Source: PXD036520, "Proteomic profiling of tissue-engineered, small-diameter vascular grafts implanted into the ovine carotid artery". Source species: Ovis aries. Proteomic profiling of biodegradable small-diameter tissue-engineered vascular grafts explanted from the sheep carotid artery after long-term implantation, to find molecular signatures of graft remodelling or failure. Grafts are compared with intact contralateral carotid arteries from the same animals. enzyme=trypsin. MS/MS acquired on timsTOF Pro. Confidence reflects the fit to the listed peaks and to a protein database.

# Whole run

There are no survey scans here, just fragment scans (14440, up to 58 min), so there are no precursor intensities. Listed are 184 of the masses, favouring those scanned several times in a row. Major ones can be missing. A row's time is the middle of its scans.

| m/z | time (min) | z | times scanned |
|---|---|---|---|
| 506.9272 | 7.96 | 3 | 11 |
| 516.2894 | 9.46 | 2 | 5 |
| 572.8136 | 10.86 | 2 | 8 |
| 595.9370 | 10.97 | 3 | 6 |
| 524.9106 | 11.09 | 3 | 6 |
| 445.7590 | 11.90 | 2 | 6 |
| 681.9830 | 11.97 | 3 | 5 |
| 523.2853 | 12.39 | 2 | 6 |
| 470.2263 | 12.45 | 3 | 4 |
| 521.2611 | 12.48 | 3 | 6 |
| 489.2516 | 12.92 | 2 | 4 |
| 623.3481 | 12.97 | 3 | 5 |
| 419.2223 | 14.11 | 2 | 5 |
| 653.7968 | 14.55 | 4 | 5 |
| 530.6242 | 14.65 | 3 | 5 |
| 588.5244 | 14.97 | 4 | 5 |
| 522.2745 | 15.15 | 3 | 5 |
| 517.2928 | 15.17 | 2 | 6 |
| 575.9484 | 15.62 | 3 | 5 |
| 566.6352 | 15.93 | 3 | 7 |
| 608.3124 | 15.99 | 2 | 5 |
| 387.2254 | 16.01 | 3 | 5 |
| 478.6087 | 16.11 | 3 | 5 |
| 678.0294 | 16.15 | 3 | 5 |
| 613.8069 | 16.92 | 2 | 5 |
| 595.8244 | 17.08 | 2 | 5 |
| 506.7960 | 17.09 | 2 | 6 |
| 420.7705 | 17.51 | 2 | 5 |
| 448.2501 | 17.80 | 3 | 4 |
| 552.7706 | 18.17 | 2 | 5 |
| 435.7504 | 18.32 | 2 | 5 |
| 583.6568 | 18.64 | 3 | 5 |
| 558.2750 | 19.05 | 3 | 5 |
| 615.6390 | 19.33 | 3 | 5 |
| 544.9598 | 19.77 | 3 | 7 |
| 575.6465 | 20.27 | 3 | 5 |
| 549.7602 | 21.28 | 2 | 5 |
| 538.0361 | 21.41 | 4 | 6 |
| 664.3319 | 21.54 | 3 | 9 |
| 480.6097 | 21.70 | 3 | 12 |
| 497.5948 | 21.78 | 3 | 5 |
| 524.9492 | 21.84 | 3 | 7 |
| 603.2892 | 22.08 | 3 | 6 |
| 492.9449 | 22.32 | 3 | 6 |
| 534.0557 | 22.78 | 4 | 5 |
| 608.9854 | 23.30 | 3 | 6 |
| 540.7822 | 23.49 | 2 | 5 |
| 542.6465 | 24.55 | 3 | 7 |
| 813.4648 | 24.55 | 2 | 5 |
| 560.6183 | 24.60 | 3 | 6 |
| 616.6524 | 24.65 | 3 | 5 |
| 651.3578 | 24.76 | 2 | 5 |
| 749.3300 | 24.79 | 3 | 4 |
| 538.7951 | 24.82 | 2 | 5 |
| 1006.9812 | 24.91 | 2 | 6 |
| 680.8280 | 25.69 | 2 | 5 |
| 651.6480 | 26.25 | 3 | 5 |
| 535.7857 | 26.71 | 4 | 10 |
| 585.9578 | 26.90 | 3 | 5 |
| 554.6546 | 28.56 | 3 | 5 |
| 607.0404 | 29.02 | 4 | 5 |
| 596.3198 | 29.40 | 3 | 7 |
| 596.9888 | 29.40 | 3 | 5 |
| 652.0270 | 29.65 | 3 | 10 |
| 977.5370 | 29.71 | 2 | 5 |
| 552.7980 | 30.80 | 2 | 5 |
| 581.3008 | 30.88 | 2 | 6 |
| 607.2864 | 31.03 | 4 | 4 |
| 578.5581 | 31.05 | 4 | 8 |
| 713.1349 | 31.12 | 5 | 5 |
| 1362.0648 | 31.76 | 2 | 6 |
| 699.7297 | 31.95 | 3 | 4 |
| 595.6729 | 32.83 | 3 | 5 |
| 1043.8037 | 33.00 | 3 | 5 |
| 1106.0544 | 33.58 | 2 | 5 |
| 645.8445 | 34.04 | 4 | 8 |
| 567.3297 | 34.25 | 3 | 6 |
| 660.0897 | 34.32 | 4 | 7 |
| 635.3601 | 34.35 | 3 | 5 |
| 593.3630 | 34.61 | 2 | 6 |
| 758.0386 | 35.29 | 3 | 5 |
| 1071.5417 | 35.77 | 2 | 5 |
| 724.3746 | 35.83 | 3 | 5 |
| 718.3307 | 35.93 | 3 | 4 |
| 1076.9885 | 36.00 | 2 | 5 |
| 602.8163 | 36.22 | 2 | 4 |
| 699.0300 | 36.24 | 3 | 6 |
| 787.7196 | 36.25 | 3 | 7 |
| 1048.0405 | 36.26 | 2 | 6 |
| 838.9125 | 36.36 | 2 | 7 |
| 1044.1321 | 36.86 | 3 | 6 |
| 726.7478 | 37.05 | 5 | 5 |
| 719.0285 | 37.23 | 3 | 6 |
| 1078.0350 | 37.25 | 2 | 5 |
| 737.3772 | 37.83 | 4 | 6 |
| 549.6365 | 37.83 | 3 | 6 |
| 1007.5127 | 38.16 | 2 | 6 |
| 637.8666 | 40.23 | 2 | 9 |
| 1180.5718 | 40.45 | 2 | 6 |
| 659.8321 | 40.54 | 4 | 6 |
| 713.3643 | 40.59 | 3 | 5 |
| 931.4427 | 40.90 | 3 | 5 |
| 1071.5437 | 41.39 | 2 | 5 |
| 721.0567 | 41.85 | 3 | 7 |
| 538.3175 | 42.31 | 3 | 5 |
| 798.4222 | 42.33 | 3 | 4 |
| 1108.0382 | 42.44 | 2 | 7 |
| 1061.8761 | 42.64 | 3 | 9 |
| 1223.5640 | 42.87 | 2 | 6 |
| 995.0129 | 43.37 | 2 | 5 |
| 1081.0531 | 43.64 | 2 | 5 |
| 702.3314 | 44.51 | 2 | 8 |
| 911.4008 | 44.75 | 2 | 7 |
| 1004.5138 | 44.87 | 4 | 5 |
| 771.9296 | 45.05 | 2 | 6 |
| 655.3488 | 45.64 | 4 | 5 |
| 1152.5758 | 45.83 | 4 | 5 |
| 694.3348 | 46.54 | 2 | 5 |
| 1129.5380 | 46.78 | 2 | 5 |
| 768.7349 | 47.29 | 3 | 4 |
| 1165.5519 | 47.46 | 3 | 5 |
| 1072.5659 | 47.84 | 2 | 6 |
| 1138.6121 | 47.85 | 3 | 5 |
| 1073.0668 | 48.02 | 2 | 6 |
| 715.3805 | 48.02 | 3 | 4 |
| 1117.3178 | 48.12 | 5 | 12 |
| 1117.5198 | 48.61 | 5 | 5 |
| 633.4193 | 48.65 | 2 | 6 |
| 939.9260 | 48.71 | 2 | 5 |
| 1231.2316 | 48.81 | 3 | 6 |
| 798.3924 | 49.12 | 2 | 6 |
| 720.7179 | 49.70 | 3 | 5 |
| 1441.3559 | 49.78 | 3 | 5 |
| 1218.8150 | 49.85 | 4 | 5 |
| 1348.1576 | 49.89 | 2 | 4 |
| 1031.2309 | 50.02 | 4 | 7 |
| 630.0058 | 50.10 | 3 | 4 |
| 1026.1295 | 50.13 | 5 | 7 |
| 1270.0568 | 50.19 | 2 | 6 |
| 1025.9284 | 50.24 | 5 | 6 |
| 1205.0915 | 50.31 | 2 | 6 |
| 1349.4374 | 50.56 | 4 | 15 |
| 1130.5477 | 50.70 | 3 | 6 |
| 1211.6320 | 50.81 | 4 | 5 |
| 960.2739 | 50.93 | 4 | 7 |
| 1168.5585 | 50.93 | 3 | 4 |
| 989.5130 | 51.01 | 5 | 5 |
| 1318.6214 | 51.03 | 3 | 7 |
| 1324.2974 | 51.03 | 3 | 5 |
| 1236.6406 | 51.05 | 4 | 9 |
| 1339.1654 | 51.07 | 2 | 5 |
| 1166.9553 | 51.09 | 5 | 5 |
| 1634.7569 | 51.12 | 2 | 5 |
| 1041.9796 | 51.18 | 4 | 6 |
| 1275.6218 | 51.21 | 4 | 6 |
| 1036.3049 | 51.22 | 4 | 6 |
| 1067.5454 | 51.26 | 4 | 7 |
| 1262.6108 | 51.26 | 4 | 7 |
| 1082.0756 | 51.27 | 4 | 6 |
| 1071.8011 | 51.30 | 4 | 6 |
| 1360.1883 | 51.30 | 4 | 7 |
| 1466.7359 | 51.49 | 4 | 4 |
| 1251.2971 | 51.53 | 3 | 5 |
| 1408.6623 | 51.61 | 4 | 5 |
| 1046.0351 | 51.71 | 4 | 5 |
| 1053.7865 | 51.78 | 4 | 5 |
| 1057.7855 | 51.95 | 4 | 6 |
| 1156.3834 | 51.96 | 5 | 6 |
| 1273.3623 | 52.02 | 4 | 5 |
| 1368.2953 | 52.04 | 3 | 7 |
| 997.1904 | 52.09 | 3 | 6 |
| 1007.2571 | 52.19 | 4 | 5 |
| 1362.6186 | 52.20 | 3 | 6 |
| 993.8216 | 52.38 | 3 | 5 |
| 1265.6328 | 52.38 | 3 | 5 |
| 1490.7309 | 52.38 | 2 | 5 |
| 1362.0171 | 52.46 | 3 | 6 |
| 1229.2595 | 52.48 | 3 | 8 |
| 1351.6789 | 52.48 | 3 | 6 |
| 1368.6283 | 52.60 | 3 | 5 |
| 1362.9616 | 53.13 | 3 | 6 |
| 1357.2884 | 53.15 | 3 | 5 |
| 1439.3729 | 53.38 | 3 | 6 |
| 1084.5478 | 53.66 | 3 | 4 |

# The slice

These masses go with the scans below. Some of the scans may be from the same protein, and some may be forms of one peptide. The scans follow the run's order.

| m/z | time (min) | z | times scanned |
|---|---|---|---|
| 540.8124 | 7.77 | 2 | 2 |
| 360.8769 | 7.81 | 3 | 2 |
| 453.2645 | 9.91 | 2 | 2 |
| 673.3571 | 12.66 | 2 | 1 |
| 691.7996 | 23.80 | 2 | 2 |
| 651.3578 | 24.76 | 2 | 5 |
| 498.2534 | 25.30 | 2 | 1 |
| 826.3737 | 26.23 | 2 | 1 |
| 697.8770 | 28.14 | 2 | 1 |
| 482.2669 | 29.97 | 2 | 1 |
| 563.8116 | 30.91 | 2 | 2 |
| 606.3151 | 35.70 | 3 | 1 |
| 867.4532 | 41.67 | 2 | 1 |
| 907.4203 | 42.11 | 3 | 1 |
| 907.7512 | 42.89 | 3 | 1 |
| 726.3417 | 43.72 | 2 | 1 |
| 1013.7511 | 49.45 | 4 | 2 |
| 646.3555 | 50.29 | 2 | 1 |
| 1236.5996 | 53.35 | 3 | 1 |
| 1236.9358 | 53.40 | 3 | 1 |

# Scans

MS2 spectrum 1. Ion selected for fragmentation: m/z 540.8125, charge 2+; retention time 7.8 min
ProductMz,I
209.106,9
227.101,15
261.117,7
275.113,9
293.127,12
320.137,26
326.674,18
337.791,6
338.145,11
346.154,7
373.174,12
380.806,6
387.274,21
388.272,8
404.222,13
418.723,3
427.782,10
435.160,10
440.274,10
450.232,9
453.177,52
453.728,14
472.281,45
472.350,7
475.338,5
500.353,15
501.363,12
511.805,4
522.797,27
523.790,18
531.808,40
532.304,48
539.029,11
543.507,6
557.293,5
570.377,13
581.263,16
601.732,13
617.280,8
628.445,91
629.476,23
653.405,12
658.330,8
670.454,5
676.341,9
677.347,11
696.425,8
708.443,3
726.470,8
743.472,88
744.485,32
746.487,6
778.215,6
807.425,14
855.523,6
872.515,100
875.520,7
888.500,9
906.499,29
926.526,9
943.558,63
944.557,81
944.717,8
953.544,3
Ions assigned: [(387.274, "y3 +IVR"), (500.353, "y4 +L"), (628.445, "y5 +K"), (743.472, "y6 +D"), (872.515, "y7 +E"), (943.558, "y8 +A"), (472.281, "y8 2+"), (209.106, "b2 +HA"), (338.145, "b3 +E"), (453.177, "b4 +D"), (581.263, "b5 +K"), (807.425, "b7 +LI"), (404.222, "b7 2+"), (906.499, "b8 +V"), (926.526, "y8-NH3"), (320.137, "b3-H2O"), (435.160, "b4-H2O"), (676.341, "b6-H2O"), (888.500, "b8-H2O"), (531.808, "precursor-H2O 2+"), (532.304, "precursor-NH3 2+")]
Likeliest peptide: HAEDKLIVR [99%]

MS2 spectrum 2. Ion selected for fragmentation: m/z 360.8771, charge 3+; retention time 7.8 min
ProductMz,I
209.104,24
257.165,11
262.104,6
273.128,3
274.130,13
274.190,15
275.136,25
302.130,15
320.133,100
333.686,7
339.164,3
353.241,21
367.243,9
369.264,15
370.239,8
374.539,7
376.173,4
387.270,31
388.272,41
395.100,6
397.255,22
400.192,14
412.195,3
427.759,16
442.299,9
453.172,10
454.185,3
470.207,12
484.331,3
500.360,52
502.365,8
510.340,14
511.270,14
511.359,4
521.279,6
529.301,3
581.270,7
Same neutral mass as scan 1, in a different charge state and at about the same time. Recurring here: that scan's b2, b4, b5, y3 and y4.
Ions assigned: [(274.190, "y2 +VR"), (387.270, "y3 +I"), (500.360, "y4 +L"), (209.104, "b2 +HA"), (453.172, "b4 +ED"), (581.270, "b5 +K"), (257.165, "y2-NH3"), (369.264, "y3-H2O"), (370.239, "y3-NH3"), (427.759, "y7-H2O 2+"), (320.133, "b3-H2O"), (339.164, "b6-NH3 2+")]
Likeliest peptide: HAEDKLIVR [99%]

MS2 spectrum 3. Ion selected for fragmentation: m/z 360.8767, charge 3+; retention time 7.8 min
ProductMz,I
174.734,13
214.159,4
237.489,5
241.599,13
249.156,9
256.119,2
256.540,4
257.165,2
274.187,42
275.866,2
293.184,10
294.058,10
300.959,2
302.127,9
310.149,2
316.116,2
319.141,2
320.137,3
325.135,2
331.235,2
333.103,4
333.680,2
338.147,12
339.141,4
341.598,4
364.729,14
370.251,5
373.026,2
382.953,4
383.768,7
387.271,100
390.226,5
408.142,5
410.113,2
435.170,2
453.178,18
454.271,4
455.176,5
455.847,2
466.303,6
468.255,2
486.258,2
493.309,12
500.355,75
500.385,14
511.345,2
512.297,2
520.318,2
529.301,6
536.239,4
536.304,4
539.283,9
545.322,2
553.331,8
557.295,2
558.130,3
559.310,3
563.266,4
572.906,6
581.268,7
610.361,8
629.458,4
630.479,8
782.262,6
The same precursor as scan 2 and at about the same time. Shared peaks include that scan's b5, y2, y3 and y4.
Ions assigned: [(274.187, "y2 +VR"), (387.271, "y3 +I"), (500.355, "y4 +L"), (338.147, "b3 +HAE"), (581.268, "b5 +DK"), (320.137, "b3-H2O"), (310.149, "a3"), (316.116, "int(AED)"), (486.258, "int(EDKL)")]
Likeliest peptide: HAEDKLIVR [99%]

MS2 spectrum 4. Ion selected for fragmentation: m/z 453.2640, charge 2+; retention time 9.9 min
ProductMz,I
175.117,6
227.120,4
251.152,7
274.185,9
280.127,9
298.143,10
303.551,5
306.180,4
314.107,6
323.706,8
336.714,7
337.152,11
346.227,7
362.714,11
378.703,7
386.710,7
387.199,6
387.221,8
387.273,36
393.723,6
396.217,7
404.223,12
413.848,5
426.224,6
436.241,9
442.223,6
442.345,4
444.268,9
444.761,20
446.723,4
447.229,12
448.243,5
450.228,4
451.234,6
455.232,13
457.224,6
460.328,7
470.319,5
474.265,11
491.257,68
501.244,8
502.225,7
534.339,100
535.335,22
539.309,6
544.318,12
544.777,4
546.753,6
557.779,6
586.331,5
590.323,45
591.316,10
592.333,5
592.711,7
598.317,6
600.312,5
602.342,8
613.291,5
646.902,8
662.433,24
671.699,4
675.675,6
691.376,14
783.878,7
Ions assigned: [(175.117, "y1 +R"), (274.185, "y2 +V"), (387.273, "y3 +I"), (534.339, "y4 +F"), (662.433, "y5 +K"), (501.244, "b4-H2O"), (502.225, "b4-NH3")]
Likeliest peptide: ENKFIVR [99%]

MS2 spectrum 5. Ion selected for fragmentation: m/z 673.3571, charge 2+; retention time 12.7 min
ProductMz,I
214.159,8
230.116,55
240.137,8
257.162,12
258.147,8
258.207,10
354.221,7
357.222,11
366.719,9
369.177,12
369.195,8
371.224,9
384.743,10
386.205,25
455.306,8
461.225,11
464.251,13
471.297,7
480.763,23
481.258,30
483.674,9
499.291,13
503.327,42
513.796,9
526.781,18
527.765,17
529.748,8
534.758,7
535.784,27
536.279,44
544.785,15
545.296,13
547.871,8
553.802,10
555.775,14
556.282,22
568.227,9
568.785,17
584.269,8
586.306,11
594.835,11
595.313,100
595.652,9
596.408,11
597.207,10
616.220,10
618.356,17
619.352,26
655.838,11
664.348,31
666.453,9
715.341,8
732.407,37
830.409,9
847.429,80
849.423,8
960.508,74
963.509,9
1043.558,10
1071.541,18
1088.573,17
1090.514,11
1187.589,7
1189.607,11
Ions assigned: [(503.327, "y4"), (618.356, "y5 +D"), (732.407, "y6 +N"), (847.429, "y7 +D"), (960.508, "y8 +I"), (480.763, "y8 2+"), (1088.573, "y9 +Q"), (544.785, "y9 2+"), (1189.607, "y10 +T"), (595.313, "y10 2+"), (258.147, "b3 +GVT"), (386.205, "b4 +Q"), (499.291, "b5 +I"), (586.306, "b11 2+"), (830.409, "y7-NH3"), (1071.541, "y9-NH3"), (535.784, "y9-H2O 2+"), (536.279, "y9-NH3 2+"), (240.137, "b3-H2O"), (369.177, "b4-NH3"), (471.297, "a5"), (664.348, "precursor-H2O 2+"), (230.116, "int(TQ)")]
Likeliest peptide: GVTQIDNDLKSR [99%]

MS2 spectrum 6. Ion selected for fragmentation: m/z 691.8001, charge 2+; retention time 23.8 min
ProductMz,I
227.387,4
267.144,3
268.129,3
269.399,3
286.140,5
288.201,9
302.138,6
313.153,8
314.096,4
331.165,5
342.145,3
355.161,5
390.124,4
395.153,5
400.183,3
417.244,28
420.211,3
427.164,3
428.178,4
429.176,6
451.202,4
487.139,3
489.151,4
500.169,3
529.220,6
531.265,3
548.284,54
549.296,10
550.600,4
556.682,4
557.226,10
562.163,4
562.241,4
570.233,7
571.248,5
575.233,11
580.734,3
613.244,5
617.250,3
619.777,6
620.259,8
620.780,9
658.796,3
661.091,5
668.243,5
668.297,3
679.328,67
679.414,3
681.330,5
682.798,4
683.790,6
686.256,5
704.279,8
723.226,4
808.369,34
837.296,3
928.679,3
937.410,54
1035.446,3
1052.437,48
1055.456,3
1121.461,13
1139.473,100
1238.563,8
Ions assigned: [(288.201, "y2 +LR"), (417.244, "y3 +E"), (548.284, "y4 +M"), (679.328, "y5 +M"), (808.369, "y6 +E"), (937.410, "y7 +E"), (1052.437, "y8 +D"), (1139.473, "y9 +S"), (570.233, "y9 2+"), (1238.563, "y10 +V"), (619.777, "y10 2+"), (331.165, "b4"), (575.233, "b6 +DE"), (704.279, "b7 +E"), (531.265, "y4-NH3"), (1121.461, "y9-H2O"), (313.153, "b4-H2O"), (428.178, "b5-H2O"), (557.226, "b6-H2O"), (686.256, "b7-H2O"), (682.798, "precursor-H2O 2+")]
Likeliest peptide: GSVSDEEMMELR [99%]

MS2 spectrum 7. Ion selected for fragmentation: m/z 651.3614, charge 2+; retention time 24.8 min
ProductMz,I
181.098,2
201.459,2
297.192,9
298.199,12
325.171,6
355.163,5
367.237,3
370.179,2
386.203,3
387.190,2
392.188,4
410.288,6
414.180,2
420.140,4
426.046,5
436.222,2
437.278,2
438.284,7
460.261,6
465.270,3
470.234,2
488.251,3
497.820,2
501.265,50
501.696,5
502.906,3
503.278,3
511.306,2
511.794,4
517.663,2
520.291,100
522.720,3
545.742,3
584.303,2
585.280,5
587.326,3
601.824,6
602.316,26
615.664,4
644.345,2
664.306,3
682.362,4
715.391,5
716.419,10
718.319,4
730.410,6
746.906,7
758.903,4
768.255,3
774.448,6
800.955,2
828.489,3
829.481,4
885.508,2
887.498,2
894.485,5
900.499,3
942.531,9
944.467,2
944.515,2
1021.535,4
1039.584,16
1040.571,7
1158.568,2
Ions assigned: [(501.265, "y4"), (602.316, "y5 +T"), (715.391, "y6 +L"), (828.489, "y7 +L"), (885.508, "y8 +G"), (942.531, "y9 +G"), (1039.584, "y10 +P"), (520.291, "y10 2+"), (601.824, "y11 2+ +Y"), (587.326, "b6"), (386.203, "y3-H2O"), (387.190, "y3-NH3"), (584.303, "y5-H2O"), (585.280, "y5-NH3"), (355.163, "int(PQE)")]
Likeliest peptide: VYPGGLLTPQEK [99%]

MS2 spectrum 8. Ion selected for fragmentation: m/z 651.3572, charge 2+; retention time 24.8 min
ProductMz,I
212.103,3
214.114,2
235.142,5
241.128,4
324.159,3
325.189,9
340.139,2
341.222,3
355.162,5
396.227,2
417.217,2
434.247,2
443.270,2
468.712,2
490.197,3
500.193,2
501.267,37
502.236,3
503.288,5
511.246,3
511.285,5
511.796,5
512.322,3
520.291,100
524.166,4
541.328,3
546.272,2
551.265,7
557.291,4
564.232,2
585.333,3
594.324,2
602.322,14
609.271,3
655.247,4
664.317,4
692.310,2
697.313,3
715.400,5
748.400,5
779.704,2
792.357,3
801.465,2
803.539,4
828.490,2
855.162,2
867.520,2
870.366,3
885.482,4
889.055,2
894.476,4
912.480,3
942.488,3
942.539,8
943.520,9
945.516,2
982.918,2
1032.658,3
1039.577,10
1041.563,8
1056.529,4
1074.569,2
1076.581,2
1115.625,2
Same precursor as scan 7 and at about the same time. Shared peaks include scan 7's y4, y5, y6, y7, y9, y10 and y10 2+.
Ions assigned: [(501.267, "y4"), (602.322, "y5 +T"), (715.400, "y6 +L"), (828.490, "y7 +L"), (942.539, "y9 +GG"), (1039.577, "y10 +P"), (520.291, "y10 2+"), (417.217, "b4"), (801.465, "b8"), (434.247, "y8-H2O 2+"), (511.285, "y10-H2O 2+"), (235.142, "a2"), (212.103, "int(PGG)"), (325.189, "int(PGGL)"), (341.222, "int(GGLL)"), (355.162, "int(PQE)")]
Likeliest peptide: VYPGGLLTPQEK [99%]

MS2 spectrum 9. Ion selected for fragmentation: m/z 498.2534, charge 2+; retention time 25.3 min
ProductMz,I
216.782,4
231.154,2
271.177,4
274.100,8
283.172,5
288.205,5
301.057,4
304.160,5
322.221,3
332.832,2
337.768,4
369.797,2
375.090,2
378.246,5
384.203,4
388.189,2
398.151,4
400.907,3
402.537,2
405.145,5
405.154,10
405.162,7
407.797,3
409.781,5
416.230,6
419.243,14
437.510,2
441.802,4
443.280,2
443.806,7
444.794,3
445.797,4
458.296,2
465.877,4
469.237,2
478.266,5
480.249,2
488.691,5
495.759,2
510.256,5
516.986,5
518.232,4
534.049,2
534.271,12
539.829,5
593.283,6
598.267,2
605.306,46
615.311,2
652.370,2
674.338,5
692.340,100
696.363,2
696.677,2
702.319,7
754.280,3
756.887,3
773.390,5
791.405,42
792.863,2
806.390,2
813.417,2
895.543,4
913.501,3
Ions assigned: [(288.205, "y2 +IR"), (419.243, "y3 +M"), (534.271, "y4 +D"), (605.306, "y5 +A"), (692.340, "y6 +S"), (791.405, "y7 +V"), (304.160, "b3 +GFV"), (271.177, "y2-NH3"), (674.338, "y6-H2O"), (773.390, "y7-H2O"), (405.145, "int(SADM)")]
Likeliest peptide: GFVSADMIR [99%]

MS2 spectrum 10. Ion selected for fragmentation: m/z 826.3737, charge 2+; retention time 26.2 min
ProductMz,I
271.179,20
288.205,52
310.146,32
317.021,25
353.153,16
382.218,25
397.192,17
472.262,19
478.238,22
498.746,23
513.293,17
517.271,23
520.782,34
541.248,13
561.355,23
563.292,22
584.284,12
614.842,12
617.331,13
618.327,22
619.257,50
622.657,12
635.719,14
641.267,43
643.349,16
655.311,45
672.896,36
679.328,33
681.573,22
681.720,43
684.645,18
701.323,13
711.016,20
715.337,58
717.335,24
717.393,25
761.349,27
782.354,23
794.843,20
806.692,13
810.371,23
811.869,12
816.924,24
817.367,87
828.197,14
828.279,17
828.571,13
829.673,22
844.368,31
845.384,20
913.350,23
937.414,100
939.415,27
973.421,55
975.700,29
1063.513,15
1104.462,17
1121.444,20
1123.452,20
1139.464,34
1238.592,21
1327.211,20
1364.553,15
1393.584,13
Against scan 6, the neutral mass is about 269.15 Da heavier. The peaks in common include scan 6's y2, y5, y7 and y9. Moved by the same mass: scan 6's b6 to 844.368 (b8 here), b7 to 973.421 (b9 here).
Ions assigned: [(288.205, "y2 +LR"), (679.328, "y5 +MME"), (937.414, "y7 +EE"), (1139.464, "y9 +SD"), (715.337, "b7"), (844.368, "b8 +E"), (973.421, "b9 +E"), (1104.462, "b10 +M"), (1364.553, "b12 +ME"), (271.179, "y2-NH3"), (1121.444, "y9-H2O"), (761.349, "y13-NH3 2+"), (310.146, "b3-NH3"), (817.367, "precursor-H2O 2+")]
Likeliest peptide: (ac)-ARGSVSDEEMMELR [90%]

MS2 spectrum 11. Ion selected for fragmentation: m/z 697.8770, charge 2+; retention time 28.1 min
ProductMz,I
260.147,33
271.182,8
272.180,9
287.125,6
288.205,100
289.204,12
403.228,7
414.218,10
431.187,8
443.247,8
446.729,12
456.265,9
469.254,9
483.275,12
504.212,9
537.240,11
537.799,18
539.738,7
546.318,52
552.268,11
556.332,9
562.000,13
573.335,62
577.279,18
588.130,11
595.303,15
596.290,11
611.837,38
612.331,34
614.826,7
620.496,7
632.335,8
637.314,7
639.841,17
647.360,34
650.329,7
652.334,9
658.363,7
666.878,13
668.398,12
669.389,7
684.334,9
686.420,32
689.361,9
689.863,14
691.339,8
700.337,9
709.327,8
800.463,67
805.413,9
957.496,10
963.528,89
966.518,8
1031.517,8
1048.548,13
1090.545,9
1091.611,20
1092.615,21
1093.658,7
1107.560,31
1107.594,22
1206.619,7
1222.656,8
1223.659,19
Ions assigned: [(288.205, "y2 +LR"), (403.228, "y3 +D"), (573.335, "y5 +GL"), (686.420, "y6 +L"), (800.463, "y7 +N"), (963.528, "y8 +Y"), (1091.611, "y9 +K"), (546.318, "y9 2+"), (1222.656, "y10 +M"), (611.837, "y10 2+"), (647.360, "y11 2+ +A"), (709.327, "b6"), (1107.560, "b10"), (271.182, "y2-NH3"), (668.398, "y6-H2O"), (669.389, "y6-NH3"), (537.799, "y9-NH3 2+"), (414.218, "b4-H2O"), (577.279, "b5-H2O"), (1090.545, "b10-NH3"), (689.361, "precursor-NH3 2+"), (689.863, "precursor-NH3 2+ isotope"), (1092.615, "y9 isotope")]
Likeliest peptide: TAMKYNLGLDLR [99%]

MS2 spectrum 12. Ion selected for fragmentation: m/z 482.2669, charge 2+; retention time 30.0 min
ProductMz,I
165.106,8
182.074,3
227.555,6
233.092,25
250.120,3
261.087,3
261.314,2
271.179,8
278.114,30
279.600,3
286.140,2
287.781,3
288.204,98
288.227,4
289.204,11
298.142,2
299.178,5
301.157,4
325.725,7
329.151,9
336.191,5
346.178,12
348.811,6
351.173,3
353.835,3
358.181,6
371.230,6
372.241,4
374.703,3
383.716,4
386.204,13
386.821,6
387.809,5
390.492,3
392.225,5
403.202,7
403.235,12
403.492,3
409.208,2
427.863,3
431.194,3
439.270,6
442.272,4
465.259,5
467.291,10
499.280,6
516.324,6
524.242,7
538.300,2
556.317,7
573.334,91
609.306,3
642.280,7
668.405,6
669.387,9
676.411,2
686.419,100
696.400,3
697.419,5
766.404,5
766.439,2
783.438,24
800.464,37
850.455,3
Compared with scan 11, this peptide measures about 431.22 Da lighter. Recurring here: that scan's y2, y3, y5, y6 and y7. Shifted by that mass: that scan's b6 to 278.114 (b2 here).
Ions assigned: [(288.204, "y2 +LR"), (403.235, "y3 +D"), (516.324, "y4 +L"), (573.334, "y5 +G"), (686.419, "y6 +L"), (800.464, "y7 +N"), (278.114, "b2 +YN"), (271.179, "y2-NH3"), (386.204, "y3-NH3"), (499.280, "y4-NH3"), (556.317, "y5-NH3"), (668.405, "y6-H2O"), (669.387, "y6-NH3"), (783.438, "y7-NH3"), (392.225, "y7-NH3 2+"), (261.087, "b2-NH3"), (431.194, "b4-NH3"), (250.120, "a2"), (286.140, "int(GLD)")]
Likeliest peptide: YNLGLDLR [99%]

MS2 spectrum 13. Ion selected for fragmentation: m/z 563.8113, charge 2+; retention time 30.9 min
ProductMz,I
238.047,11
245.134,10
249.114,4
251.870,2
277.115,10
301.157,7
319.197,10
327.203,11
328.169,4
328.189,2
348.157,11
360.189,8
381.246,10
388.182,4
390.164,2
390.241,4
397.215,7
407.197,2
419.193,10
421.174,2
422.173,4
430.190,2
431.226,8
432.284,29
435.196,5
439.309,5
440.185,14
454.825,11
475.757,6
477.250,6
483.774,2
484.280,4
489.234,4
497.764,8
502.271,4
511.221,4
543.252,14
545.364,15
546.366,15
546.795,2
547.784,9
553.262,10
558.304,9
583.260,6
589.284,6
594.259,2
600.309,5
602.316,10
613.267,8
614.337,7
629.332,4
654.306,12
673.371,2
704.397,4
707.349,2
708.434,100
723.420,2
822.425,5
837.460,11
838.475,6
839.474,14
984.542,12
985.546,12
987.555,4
Ions assigned: [(319.197, "y3 +TAK"), (432.284, "y4 +I"), (545.364, "y5 +I"), (708.434, "y6 +Y"), (837.460, "y7 +E"), (984.542, "y8 +F"), (419.193, "b4"), (483.774, "y8-H2O 2+"), (348.157, "int(AFE)"), (390.241, "int(YII)"), (422.173, "int(FEY-H2O)"), (440.185, "int(FEY)"), (511.221, "int(AFEY)"), (553.262, "int(FEYI)"), (985.546, "y8 isotope")]
Likeliest peptide: AAFEYIITAK [99%]

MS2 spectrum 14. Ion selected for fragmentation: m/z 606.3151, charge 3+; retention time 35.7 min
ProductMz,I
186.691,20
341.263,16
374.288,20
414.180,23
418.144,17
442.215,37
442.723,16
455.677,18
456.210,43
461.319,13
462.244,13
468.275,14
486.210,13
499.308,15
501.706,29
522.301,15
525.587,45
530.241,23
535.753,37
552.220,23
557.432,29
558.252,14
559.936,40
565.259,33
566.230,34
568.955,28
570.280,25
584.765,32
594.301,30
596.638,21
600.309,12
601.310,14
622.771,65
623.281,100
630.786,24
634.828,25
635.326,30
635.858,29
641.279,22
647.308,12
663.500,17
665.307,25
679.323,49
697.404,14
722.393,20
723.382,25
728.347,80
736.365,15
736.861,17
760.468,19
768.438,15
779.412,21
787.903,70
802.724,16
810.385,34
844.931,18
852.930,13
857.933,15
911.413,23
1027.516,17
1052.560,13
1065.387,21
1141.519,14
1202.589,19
Ions assigned: [(522.301, "y9 2+"), (722.393, "y12 2+ +DRE"), (787.903, "y13 2+ +M"), (911.413, "b7"), (456.210, "b7 2+"), (565.259, "b9 2+ +FA"), (622.771, "b10 2+ +D"), (679.323, "b11 2+ +L"), (779.412, "y13-NH3 2+"), (600.309, "precursor-H2O 3+")]
Likeliest peptide: LEMDREHFADLLLSK [99%]

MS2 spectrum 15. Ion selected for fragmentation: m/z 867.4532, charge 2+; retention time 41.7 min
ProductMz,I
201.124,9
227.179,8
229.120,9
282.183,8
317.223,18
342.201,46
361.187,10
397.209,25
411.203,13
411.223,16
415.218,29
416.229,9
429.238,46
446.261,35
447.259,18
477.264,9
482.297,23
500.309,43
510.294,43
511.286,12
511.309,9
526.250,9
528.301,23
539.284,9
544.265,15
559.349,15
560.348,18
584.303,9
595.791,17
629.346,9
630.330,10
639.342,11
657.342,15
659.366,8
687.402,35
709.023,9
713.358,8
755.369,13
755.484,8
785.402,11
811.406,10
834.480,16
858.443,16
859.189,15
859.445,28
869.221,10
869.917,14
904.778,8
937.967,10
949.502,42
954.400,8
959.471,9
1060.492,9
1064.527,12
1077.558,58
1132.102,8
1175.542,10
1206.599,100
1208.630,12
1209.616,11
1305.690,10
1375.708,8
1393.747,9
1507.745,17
Ions assigned: [(317.223, "y3 +VAK"), (446.261, "y4 +E"), (559.349, "y5 +L"), (687.402, "y6 +Q"), (834.480, "y7 +F"), (949.502, "y8 +D"), (1077.558, "y9 +Q"), (539.284, "y9 2+"), (1206.599, "y10 +E"), (1305.690, "y11 +V"), (1507.745, "y13 +DS"), (227.179, "b2 +LL"), (342.201, "b3 +D"), (429.238, "b4 +S"), (528.301, "b5 +V"), (657.342, "b6 +E"), (785.402, "b7 +Q"), (1175.542, "b10 +DFQ"), (201.124, "y2-NH3"), (411.223, "b4-H2O"), (510.294, "b5-H2O"), (639.342, "b6-H2O"), (500.309, "a5"), (858.443, "precursor-H2O 2+"), (229.120, "int(LD)"), (415.218, "int(LDSV)")]
Likeliest peptide: LLDSVEQDFQLEVAK [99%]

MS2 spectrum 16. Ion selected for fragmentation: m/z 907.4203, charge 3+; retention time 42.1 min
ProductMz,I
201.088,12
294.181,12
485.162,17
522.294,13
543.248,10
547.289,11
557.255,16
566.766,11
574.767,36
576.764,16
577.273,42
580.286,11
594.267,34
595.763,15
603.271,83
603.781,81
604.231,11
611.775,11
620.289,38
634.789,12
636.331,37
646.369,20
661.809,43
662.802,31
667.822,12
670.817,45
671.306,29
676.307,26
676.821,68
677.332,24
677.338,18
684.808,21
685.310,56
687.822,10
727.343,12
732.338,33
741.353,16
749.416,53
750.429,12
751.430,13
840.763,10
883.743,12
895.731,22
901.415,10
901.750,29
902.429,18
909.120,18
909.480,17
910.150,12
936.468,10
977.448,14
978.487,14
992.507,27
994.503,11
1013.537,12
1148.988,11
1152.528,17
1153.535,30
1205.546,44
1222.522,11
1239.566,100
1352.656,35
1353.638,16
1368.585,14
Ions assigned: [(294.181, "y2 +FK"), (522.294, "y4 +DL"), (636.331, "y5 +N"), (749.416, "y6 +L"), (992.507, "y8 +NE"), (1152.528, "y9 +C(cam)"), (576.764, "y9 2+"), (1239.566, "y10 +S"), (620.289, "y10 2+"), (1352.656, "y11 +I"), (676.821, "y11 2+"), (201.088, "b2 +EA"), (547.289, "b5 +FAK"), (646.369, "b6 +V"), (977.448, "b9 +DTD"), (574.767, "b11 2+ +GN"), (1205.546, "b12 +G"), (603.271, "b12 2+"), (1368.585, "b13 +Y"), (684.808, "b13 2+"), (741.353, "b14 2+ +I"), (1222.522, "y10-NH3"), (611.775, "y10-NH3 2+"), (667.822, "y11-H2O 2+"), (594.267, "b12-H2O 2+"), (676.307, "b13-NH3 2+"), (732.338, "b14-H2O 2+"), (1148.988, "b21-NH3 2+"), (901.415, "precursor-H2O 3+"), (901.750, "precursor-NH3 3+")]
Likeliest peptide: EAFAKVDTDGNGYISC(cam)NELNDLFK [99%]

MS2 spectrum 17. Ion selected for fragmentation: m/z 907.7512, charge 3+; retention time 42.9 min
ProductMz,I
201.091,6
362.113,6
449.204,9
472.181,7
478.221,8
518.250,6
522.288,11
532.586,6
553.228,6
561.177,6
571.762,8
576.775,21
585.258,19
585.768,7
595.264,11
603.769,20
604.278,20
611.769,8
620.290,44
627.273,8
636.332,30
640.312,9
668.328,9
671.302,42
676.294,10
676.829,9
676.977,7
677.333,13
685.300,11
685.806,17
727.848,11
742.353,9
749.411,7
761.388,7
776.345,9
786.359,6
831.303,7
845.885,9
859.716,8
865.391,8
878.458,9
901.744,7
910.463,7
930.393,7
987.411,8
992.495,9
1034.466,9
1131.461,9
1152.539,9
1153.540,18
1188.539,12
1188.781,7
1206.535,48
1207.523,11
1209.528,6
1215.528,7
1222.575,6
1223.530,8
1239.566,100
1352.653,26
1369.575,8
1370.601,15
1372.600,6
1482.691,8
Compared with scan 16, this peptide measures about 0.99 Da heavier. The peaks in common include scan 16's y6, y8, y9, y9 2+, y10, y10 2+, y11 and y11 2+. Shifted by that mass, divided by the ion's charge: that scan's b12 to 1206.535, b12 2+ to 603.769, b13 to 1369.575, b13 2+ to 685.300.
Ions assigned: [(522.288, "y4"), (636.332, "y5 +N"), (749.411, "y6 +L"), (878.458, "y7 +E"), (992.495, "y8 +N"), (1152.539, "y9 +C(cam)"), (576.775, "y9 2+"), (1239.566, "y10 +S"), (620.290, "y10 2+"), (1352.653, "y11 +I"), (676.829, "y11 2+"), (930.393, "y16 2+"), (201.091, "b2 +EA"), (761.388, "b7"), (1034.466, "b10 +TDG"), (1206.535, "b12 +N(deam)G"), (603.769, "b12 2+"), (1369.575, "b13 +Y"), (685.300, "b13 2+"), (1482.691, "b14 +I"), (611.769, "y10-NH3 2+"), (668.328, "y11-NH3 2+"), (1188.539, "b12-H2O"), (595.264, "b12-NH3 2+"), (676.294, "b13-H2O 2+"), (776.345, "b15-H2O 2+"), (901.744, "precursor-H2O 3+"), (362.113, "int(SC(cam)N)"), (449.204, "int(N(deam)GYI)"), (677.333, "y11 2+ isotope"), (685.806, "b13 2+ isotope")]
Likeliest peptide: EAFAKVDTDGN(deam)GYISC(cam)NELNDLFK [90%]

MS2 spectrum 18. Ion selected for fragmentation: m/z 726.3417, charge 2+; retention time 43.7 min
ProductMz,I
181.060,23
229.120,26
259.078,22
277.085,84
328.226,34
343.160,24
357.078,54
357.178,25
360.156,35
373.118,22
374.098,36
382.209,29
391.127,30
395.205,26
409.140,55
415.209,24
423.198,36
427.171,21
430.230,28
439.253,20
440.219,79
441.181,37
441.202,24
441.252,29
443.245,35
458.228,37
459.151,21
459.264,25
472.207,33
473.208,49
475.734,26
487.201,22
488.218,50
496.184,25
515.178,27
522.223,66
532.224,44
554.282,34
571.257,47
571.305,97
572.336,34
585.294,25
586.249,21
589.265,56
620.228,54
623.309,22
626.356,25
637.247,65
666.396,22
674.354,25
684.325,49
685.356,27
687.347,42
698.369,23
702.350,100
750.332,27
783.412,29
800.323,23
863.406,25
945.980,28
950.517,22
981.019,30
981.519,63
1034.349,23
Ions assigned: [(409.140, "y3 +NEM(ox)"), (522.223, "y4 +L"), (637.247, "y5 +D"), (750.332, "y6 +L"), (360.156, "b3 +MLD"), (488.218, "b4 +Q"), (589.265, "b5 +T"), (702.350, "b6 +L"), (277.085, "y2-H2O"), (391.127, "y3-H2O"), (458.228, "y4-CH4SO"), (620.228, "y5-NH3"), (571.257, "b5-H2O"), (674.354, "a6"), (328.226, "int(TLL)"), (343.160, "int(DLN)"), (357.178, "int(LDQ)"), (472.207, "int(DLNE)")]
Likeliest peptide: MLDQTLLDLNEM(ox) [99%]

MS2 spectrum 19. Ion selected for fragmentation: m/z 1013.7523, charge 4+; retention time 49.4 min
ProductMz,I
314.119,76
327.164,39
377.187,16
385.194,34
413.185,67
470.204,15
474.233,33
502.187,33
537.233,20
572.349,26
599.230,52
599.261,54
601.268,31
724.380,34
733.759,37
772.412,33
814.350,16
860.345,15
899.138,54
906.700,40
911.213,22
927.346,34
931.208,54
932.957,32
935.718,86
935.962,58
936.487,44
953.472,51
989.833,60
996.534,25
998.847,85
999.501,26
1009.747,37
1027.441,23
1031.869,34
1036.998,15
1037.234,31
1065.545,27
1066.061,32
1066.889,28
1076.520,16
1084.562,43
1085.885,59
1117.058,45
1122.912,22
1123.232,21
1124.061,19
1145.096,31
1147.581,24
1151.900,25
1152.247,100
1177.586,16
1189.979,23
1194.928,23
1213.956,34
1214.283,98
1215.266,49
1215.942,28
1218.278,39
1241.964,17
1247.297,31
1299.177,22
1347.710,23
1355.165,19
Ions assigned: [(1299.177, "y23 2+"), (1347.710, "y24 2+ +P"), (998.847, "y26 3+ +WN"), (1065.545, "y28 3+ +SI"), (1084.562, "y29 3+ +G"), (1122.912, "y30 3+ +D"), (1151.900, "y31 3+ +S"), (1194.928, "y32 3+ +E"), (1213.956, "y33 3+ +G"), (314.119, "b3 +C(pyrocam)VA"), (413.185, "b4 +V"), (470.204, "b5 +G"), (599.261, "b6 +E"), (927.346, "b10-H2O"), (1214.283, "y33 3+ isotope")]
Likeliest peptide: C(pyrocam)VAVGESDGSIWNPDGIDPKELEDFKLQHGTILGFPK [40%]

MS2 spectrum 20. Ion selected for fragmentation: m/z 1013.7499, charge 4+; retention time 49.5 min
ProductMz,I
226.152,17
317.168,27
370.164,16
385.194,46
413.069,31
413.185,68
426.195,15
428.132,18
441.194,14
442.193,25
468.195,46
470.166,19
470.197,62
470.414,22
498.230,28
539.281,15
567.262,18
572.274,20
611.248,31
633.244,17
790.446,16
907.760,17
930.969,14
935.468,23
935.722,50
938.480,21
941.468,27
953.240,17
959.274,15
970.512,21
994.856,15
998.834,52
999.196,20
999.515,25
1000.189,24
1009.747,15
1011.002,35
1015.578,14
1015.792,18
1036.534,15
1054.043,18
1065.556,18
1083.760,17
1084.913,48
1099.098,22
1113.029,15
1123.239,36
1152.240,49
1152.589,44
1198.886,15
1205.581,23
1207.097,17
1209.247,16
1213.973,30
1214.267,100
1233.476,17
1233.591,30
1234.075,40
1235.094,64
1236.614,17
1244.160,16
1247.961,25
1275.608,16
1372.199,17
Ions assigned: -
Likeliest peptide: unidentified

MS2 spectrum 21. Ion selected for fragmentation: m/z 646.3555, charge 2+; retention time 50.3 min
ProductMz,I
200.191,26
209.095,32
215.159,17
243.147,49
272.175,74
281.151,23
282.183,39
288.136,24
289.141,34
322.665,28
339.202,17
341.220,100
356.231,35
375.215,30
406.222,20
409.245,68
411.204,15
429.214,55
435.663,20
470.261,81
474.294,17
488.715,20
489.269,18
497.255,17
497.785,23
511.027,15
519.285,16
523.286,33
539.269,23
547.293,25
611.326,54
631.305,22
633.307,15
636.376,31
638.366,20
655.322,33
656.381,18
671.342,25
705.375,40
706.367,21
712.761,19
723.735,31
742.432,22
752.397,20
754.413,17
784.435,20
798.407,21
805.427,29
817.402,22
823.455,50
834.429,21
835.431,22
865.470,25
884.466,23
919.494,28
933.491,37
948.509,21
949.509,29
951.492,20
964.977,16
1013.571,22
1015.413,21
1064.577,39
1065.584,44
Ions assigned: [(281.151, "y2 +YV"), (409.245, "y3 +K"), (523.286, "y4 +N"), (636.376, "y5 +L"), (951.492, "y7 +EW"), (1064.577, "y8 +L"), (341.220, "b3 +NLL"), (470.261, "b4 +E"), (805.427, "y6-NH3"), (933.491, "y7-H2O"), (752.397, "b6-NH3"), (865.470, "b7-H2O"), (356.231, "int(LNK)"), (411.204, "int(LEW-H2O)"), (429.214, "int(LEW)"), (1065.584, "y8 isotope")]
Likeliest peptide: NLLEWLNKYV [99%]

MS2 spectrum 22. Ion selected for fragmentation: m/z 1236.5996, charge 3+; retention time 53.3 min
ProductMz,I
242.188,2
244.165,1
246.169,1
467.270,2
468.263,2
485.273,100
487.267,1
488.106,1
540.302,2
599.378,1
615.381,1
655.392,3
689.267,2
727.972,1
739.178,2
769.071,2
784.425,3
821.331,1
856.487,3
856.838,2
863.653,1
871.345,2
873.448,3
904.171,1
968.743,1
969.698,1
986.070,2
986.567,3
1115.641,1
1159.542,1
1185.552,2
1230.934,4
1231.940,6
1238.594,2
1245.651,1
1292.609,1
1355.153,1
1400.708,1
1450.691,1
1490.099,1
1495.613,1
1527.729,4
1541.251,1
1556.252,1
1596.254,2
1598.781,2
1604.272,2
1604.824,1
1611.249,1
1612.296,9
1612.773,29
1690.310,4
Ions assigned: [(244.165, "y2 +PK"), (485.273, "y5 +PGS"), (784.425, "y8 +EGI"), (1159.542, "y11 +C(cam)QS"), (242.188, "b2 +IK"), (986.070, "b17 2+"), (1355.153, "b22 2+"), (1612.296, "b27 2+"), (467.270, "y5-H2O"), (246.169, "b5-H2O 2+"), (1230.934, "precursor-NH3 3+"), (986.567, "b17 2+ isotope")]
Likeliest peptide: IKPLGFTEEVEIILQFIC(cam)EC(cam)EC(cam)QSEGIPGSPK [60%]

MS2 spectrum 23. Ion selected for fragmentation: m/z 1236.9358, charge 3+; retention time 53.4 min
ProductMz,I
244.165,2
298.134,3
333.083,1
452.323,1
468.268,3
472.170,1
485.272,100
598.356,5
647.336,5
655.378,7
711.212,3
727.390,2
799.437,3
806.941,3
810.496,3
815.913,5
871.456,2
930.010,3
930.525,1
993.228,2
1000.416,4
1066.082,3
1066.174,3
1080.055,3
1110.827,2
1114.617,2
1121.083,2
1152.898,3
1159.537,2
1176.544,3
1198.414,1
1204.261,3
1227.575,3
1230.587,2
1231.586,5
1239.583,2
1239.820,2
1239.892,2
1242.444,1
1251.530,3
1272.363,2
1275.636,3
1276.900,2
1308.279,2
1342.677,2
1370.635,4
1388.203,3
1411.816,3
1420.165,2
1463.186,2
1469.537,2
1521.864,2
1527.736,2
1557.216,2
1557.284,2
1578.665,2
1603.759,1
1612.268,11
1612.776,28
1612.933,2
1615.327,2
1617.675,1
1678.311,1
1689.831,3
Ions assigned: [(244.165, "y2 +PK"), (485.272, "y5 +PGS"), (598.356, "y6 +I"), (655.378, "y7 +G"), (871.456, "y9 +SE"), (1159.537, "y11 +C(cam)Q"), (1176.544, "y20 2+"), (452.323, "b4"), (1114.617, "b10"), (1066.082, "b18 2+"), (1612.268, "b27 2+"), (1603.759, "b27-NH3 2+"), (1612.776, "b27 2+ isotope")]
Likeliest peptide: IKPLGFTEEVEIILQFIC(cam)EC(cam)EC(cam)QSEGIPGSPK as its M+1 isotope [50%] or IKPLGFTEEVEIILQ(deam)FIC(cam)EC(cam)EC(cam)QSEGIPGSPK [30%]

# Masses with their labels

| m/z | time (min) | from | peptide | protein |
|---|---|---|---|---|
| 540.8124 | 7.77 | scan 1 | HAEDKLIVR | ORM1 |
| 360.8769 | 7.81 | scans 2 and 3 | HAEDKLIVR | ORM1 |
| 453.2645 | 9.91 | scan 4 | ENKFIVR | ATP6V1C1 |
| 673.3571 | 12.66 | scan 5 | GVTQIDNDLKSR | ATP6V1C1 |
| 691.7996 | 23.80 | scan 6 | GSVSDEEMMELR | Uncharacterized protein (A0A6P3TK65) |
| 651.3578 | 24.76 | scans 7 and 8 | VYPGGLLTPQEK | VWA5A |
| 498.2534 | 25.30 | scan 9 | GFVSADMIR | CYB5R1 |
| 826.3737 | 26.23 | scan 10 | (ac)-ARGSVSDEEMMELR | Uncharacterized protein (A0A6P3TK65) |
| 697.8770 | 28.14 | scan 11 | TAMKYNLGLDLR | GLUD1 |
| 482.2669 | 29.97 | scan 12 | YNLGLDLR | GLUD1 |
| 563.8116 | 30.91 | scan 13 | AAFEYIITAK | Enoyl-CoA hydratase, mitochondrial (A0A6P7DD85) |
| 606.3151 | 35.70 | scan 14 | LEMDREHFADLLLSK | ORM1 |
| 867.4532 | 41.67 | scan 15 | LLDSVEQDFQLEVAK | TWF2 |
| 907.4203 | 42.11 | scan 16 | EAFAKVDTDGNGYISC(cam)NELNDLFK | Uncharacterized protein (A0A6P3TK65) |
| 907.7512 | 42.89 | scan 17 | EAFAKVDTDGN(deam)GYISC(cam)NELNDLFK | Uncharacterized protein (A0A6P3TK65) |
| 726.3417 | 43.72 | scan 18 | MLDQTLLDLNEM(ox) | PARVG |
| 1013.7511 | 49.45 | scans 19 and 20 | C(pyrocam)VAVGESDGSIWNPDGIDPKELEDFKLQHGTILGFPK (only a guess) | GLUD1, if the peptide is right |
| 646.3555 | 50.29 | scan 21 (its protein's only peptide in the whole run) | NLLEWLNKYV | CMBL (rests on one peptide) |
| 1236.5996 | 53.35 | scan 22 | IKPLGFTEEVEIILQFIC(cam)EC(cam)EC(cam)QSEGIPGSPK (uncertain) | ITGB1, if the peptide is right |
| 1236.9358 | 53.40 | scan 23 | IKPLGFTEEVEIILQFIC(cam)EC(cam)EC(cam)QSEGIPGSPK as its M+1 isotope (uncertain) | ITGB1, if the peptide is right |

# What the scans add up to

- Scans 1, 2, 3 and 14: 2 peptides of Uncharacterized protein (ORM1, A0AC11C2U5). These scans cover residues 74-82 and 110-124 of its 202 residues.
- Scans 4 and 5: 2 peptides of ATPase H+ transporting V1 subunit C1 (ATP6V1C1, A0AC11EVL7). These scans cover residues 128-139 and 243-249 of its 435 residues.
- Scans 6, 10, 16 and 17: 3 peptides of Uncharacterized protein (JEQ12_002032, A0A6P3TK65). These scans cover residues 2-39 of its 627 residues.
- Scans 11 and 12: 2 peptides of Glutamate dehydrogenase 1 (GLUD1, A0AC11CRH7). These scans cover residues 527-538 of its 561 residues. Scan 19 may belong here too.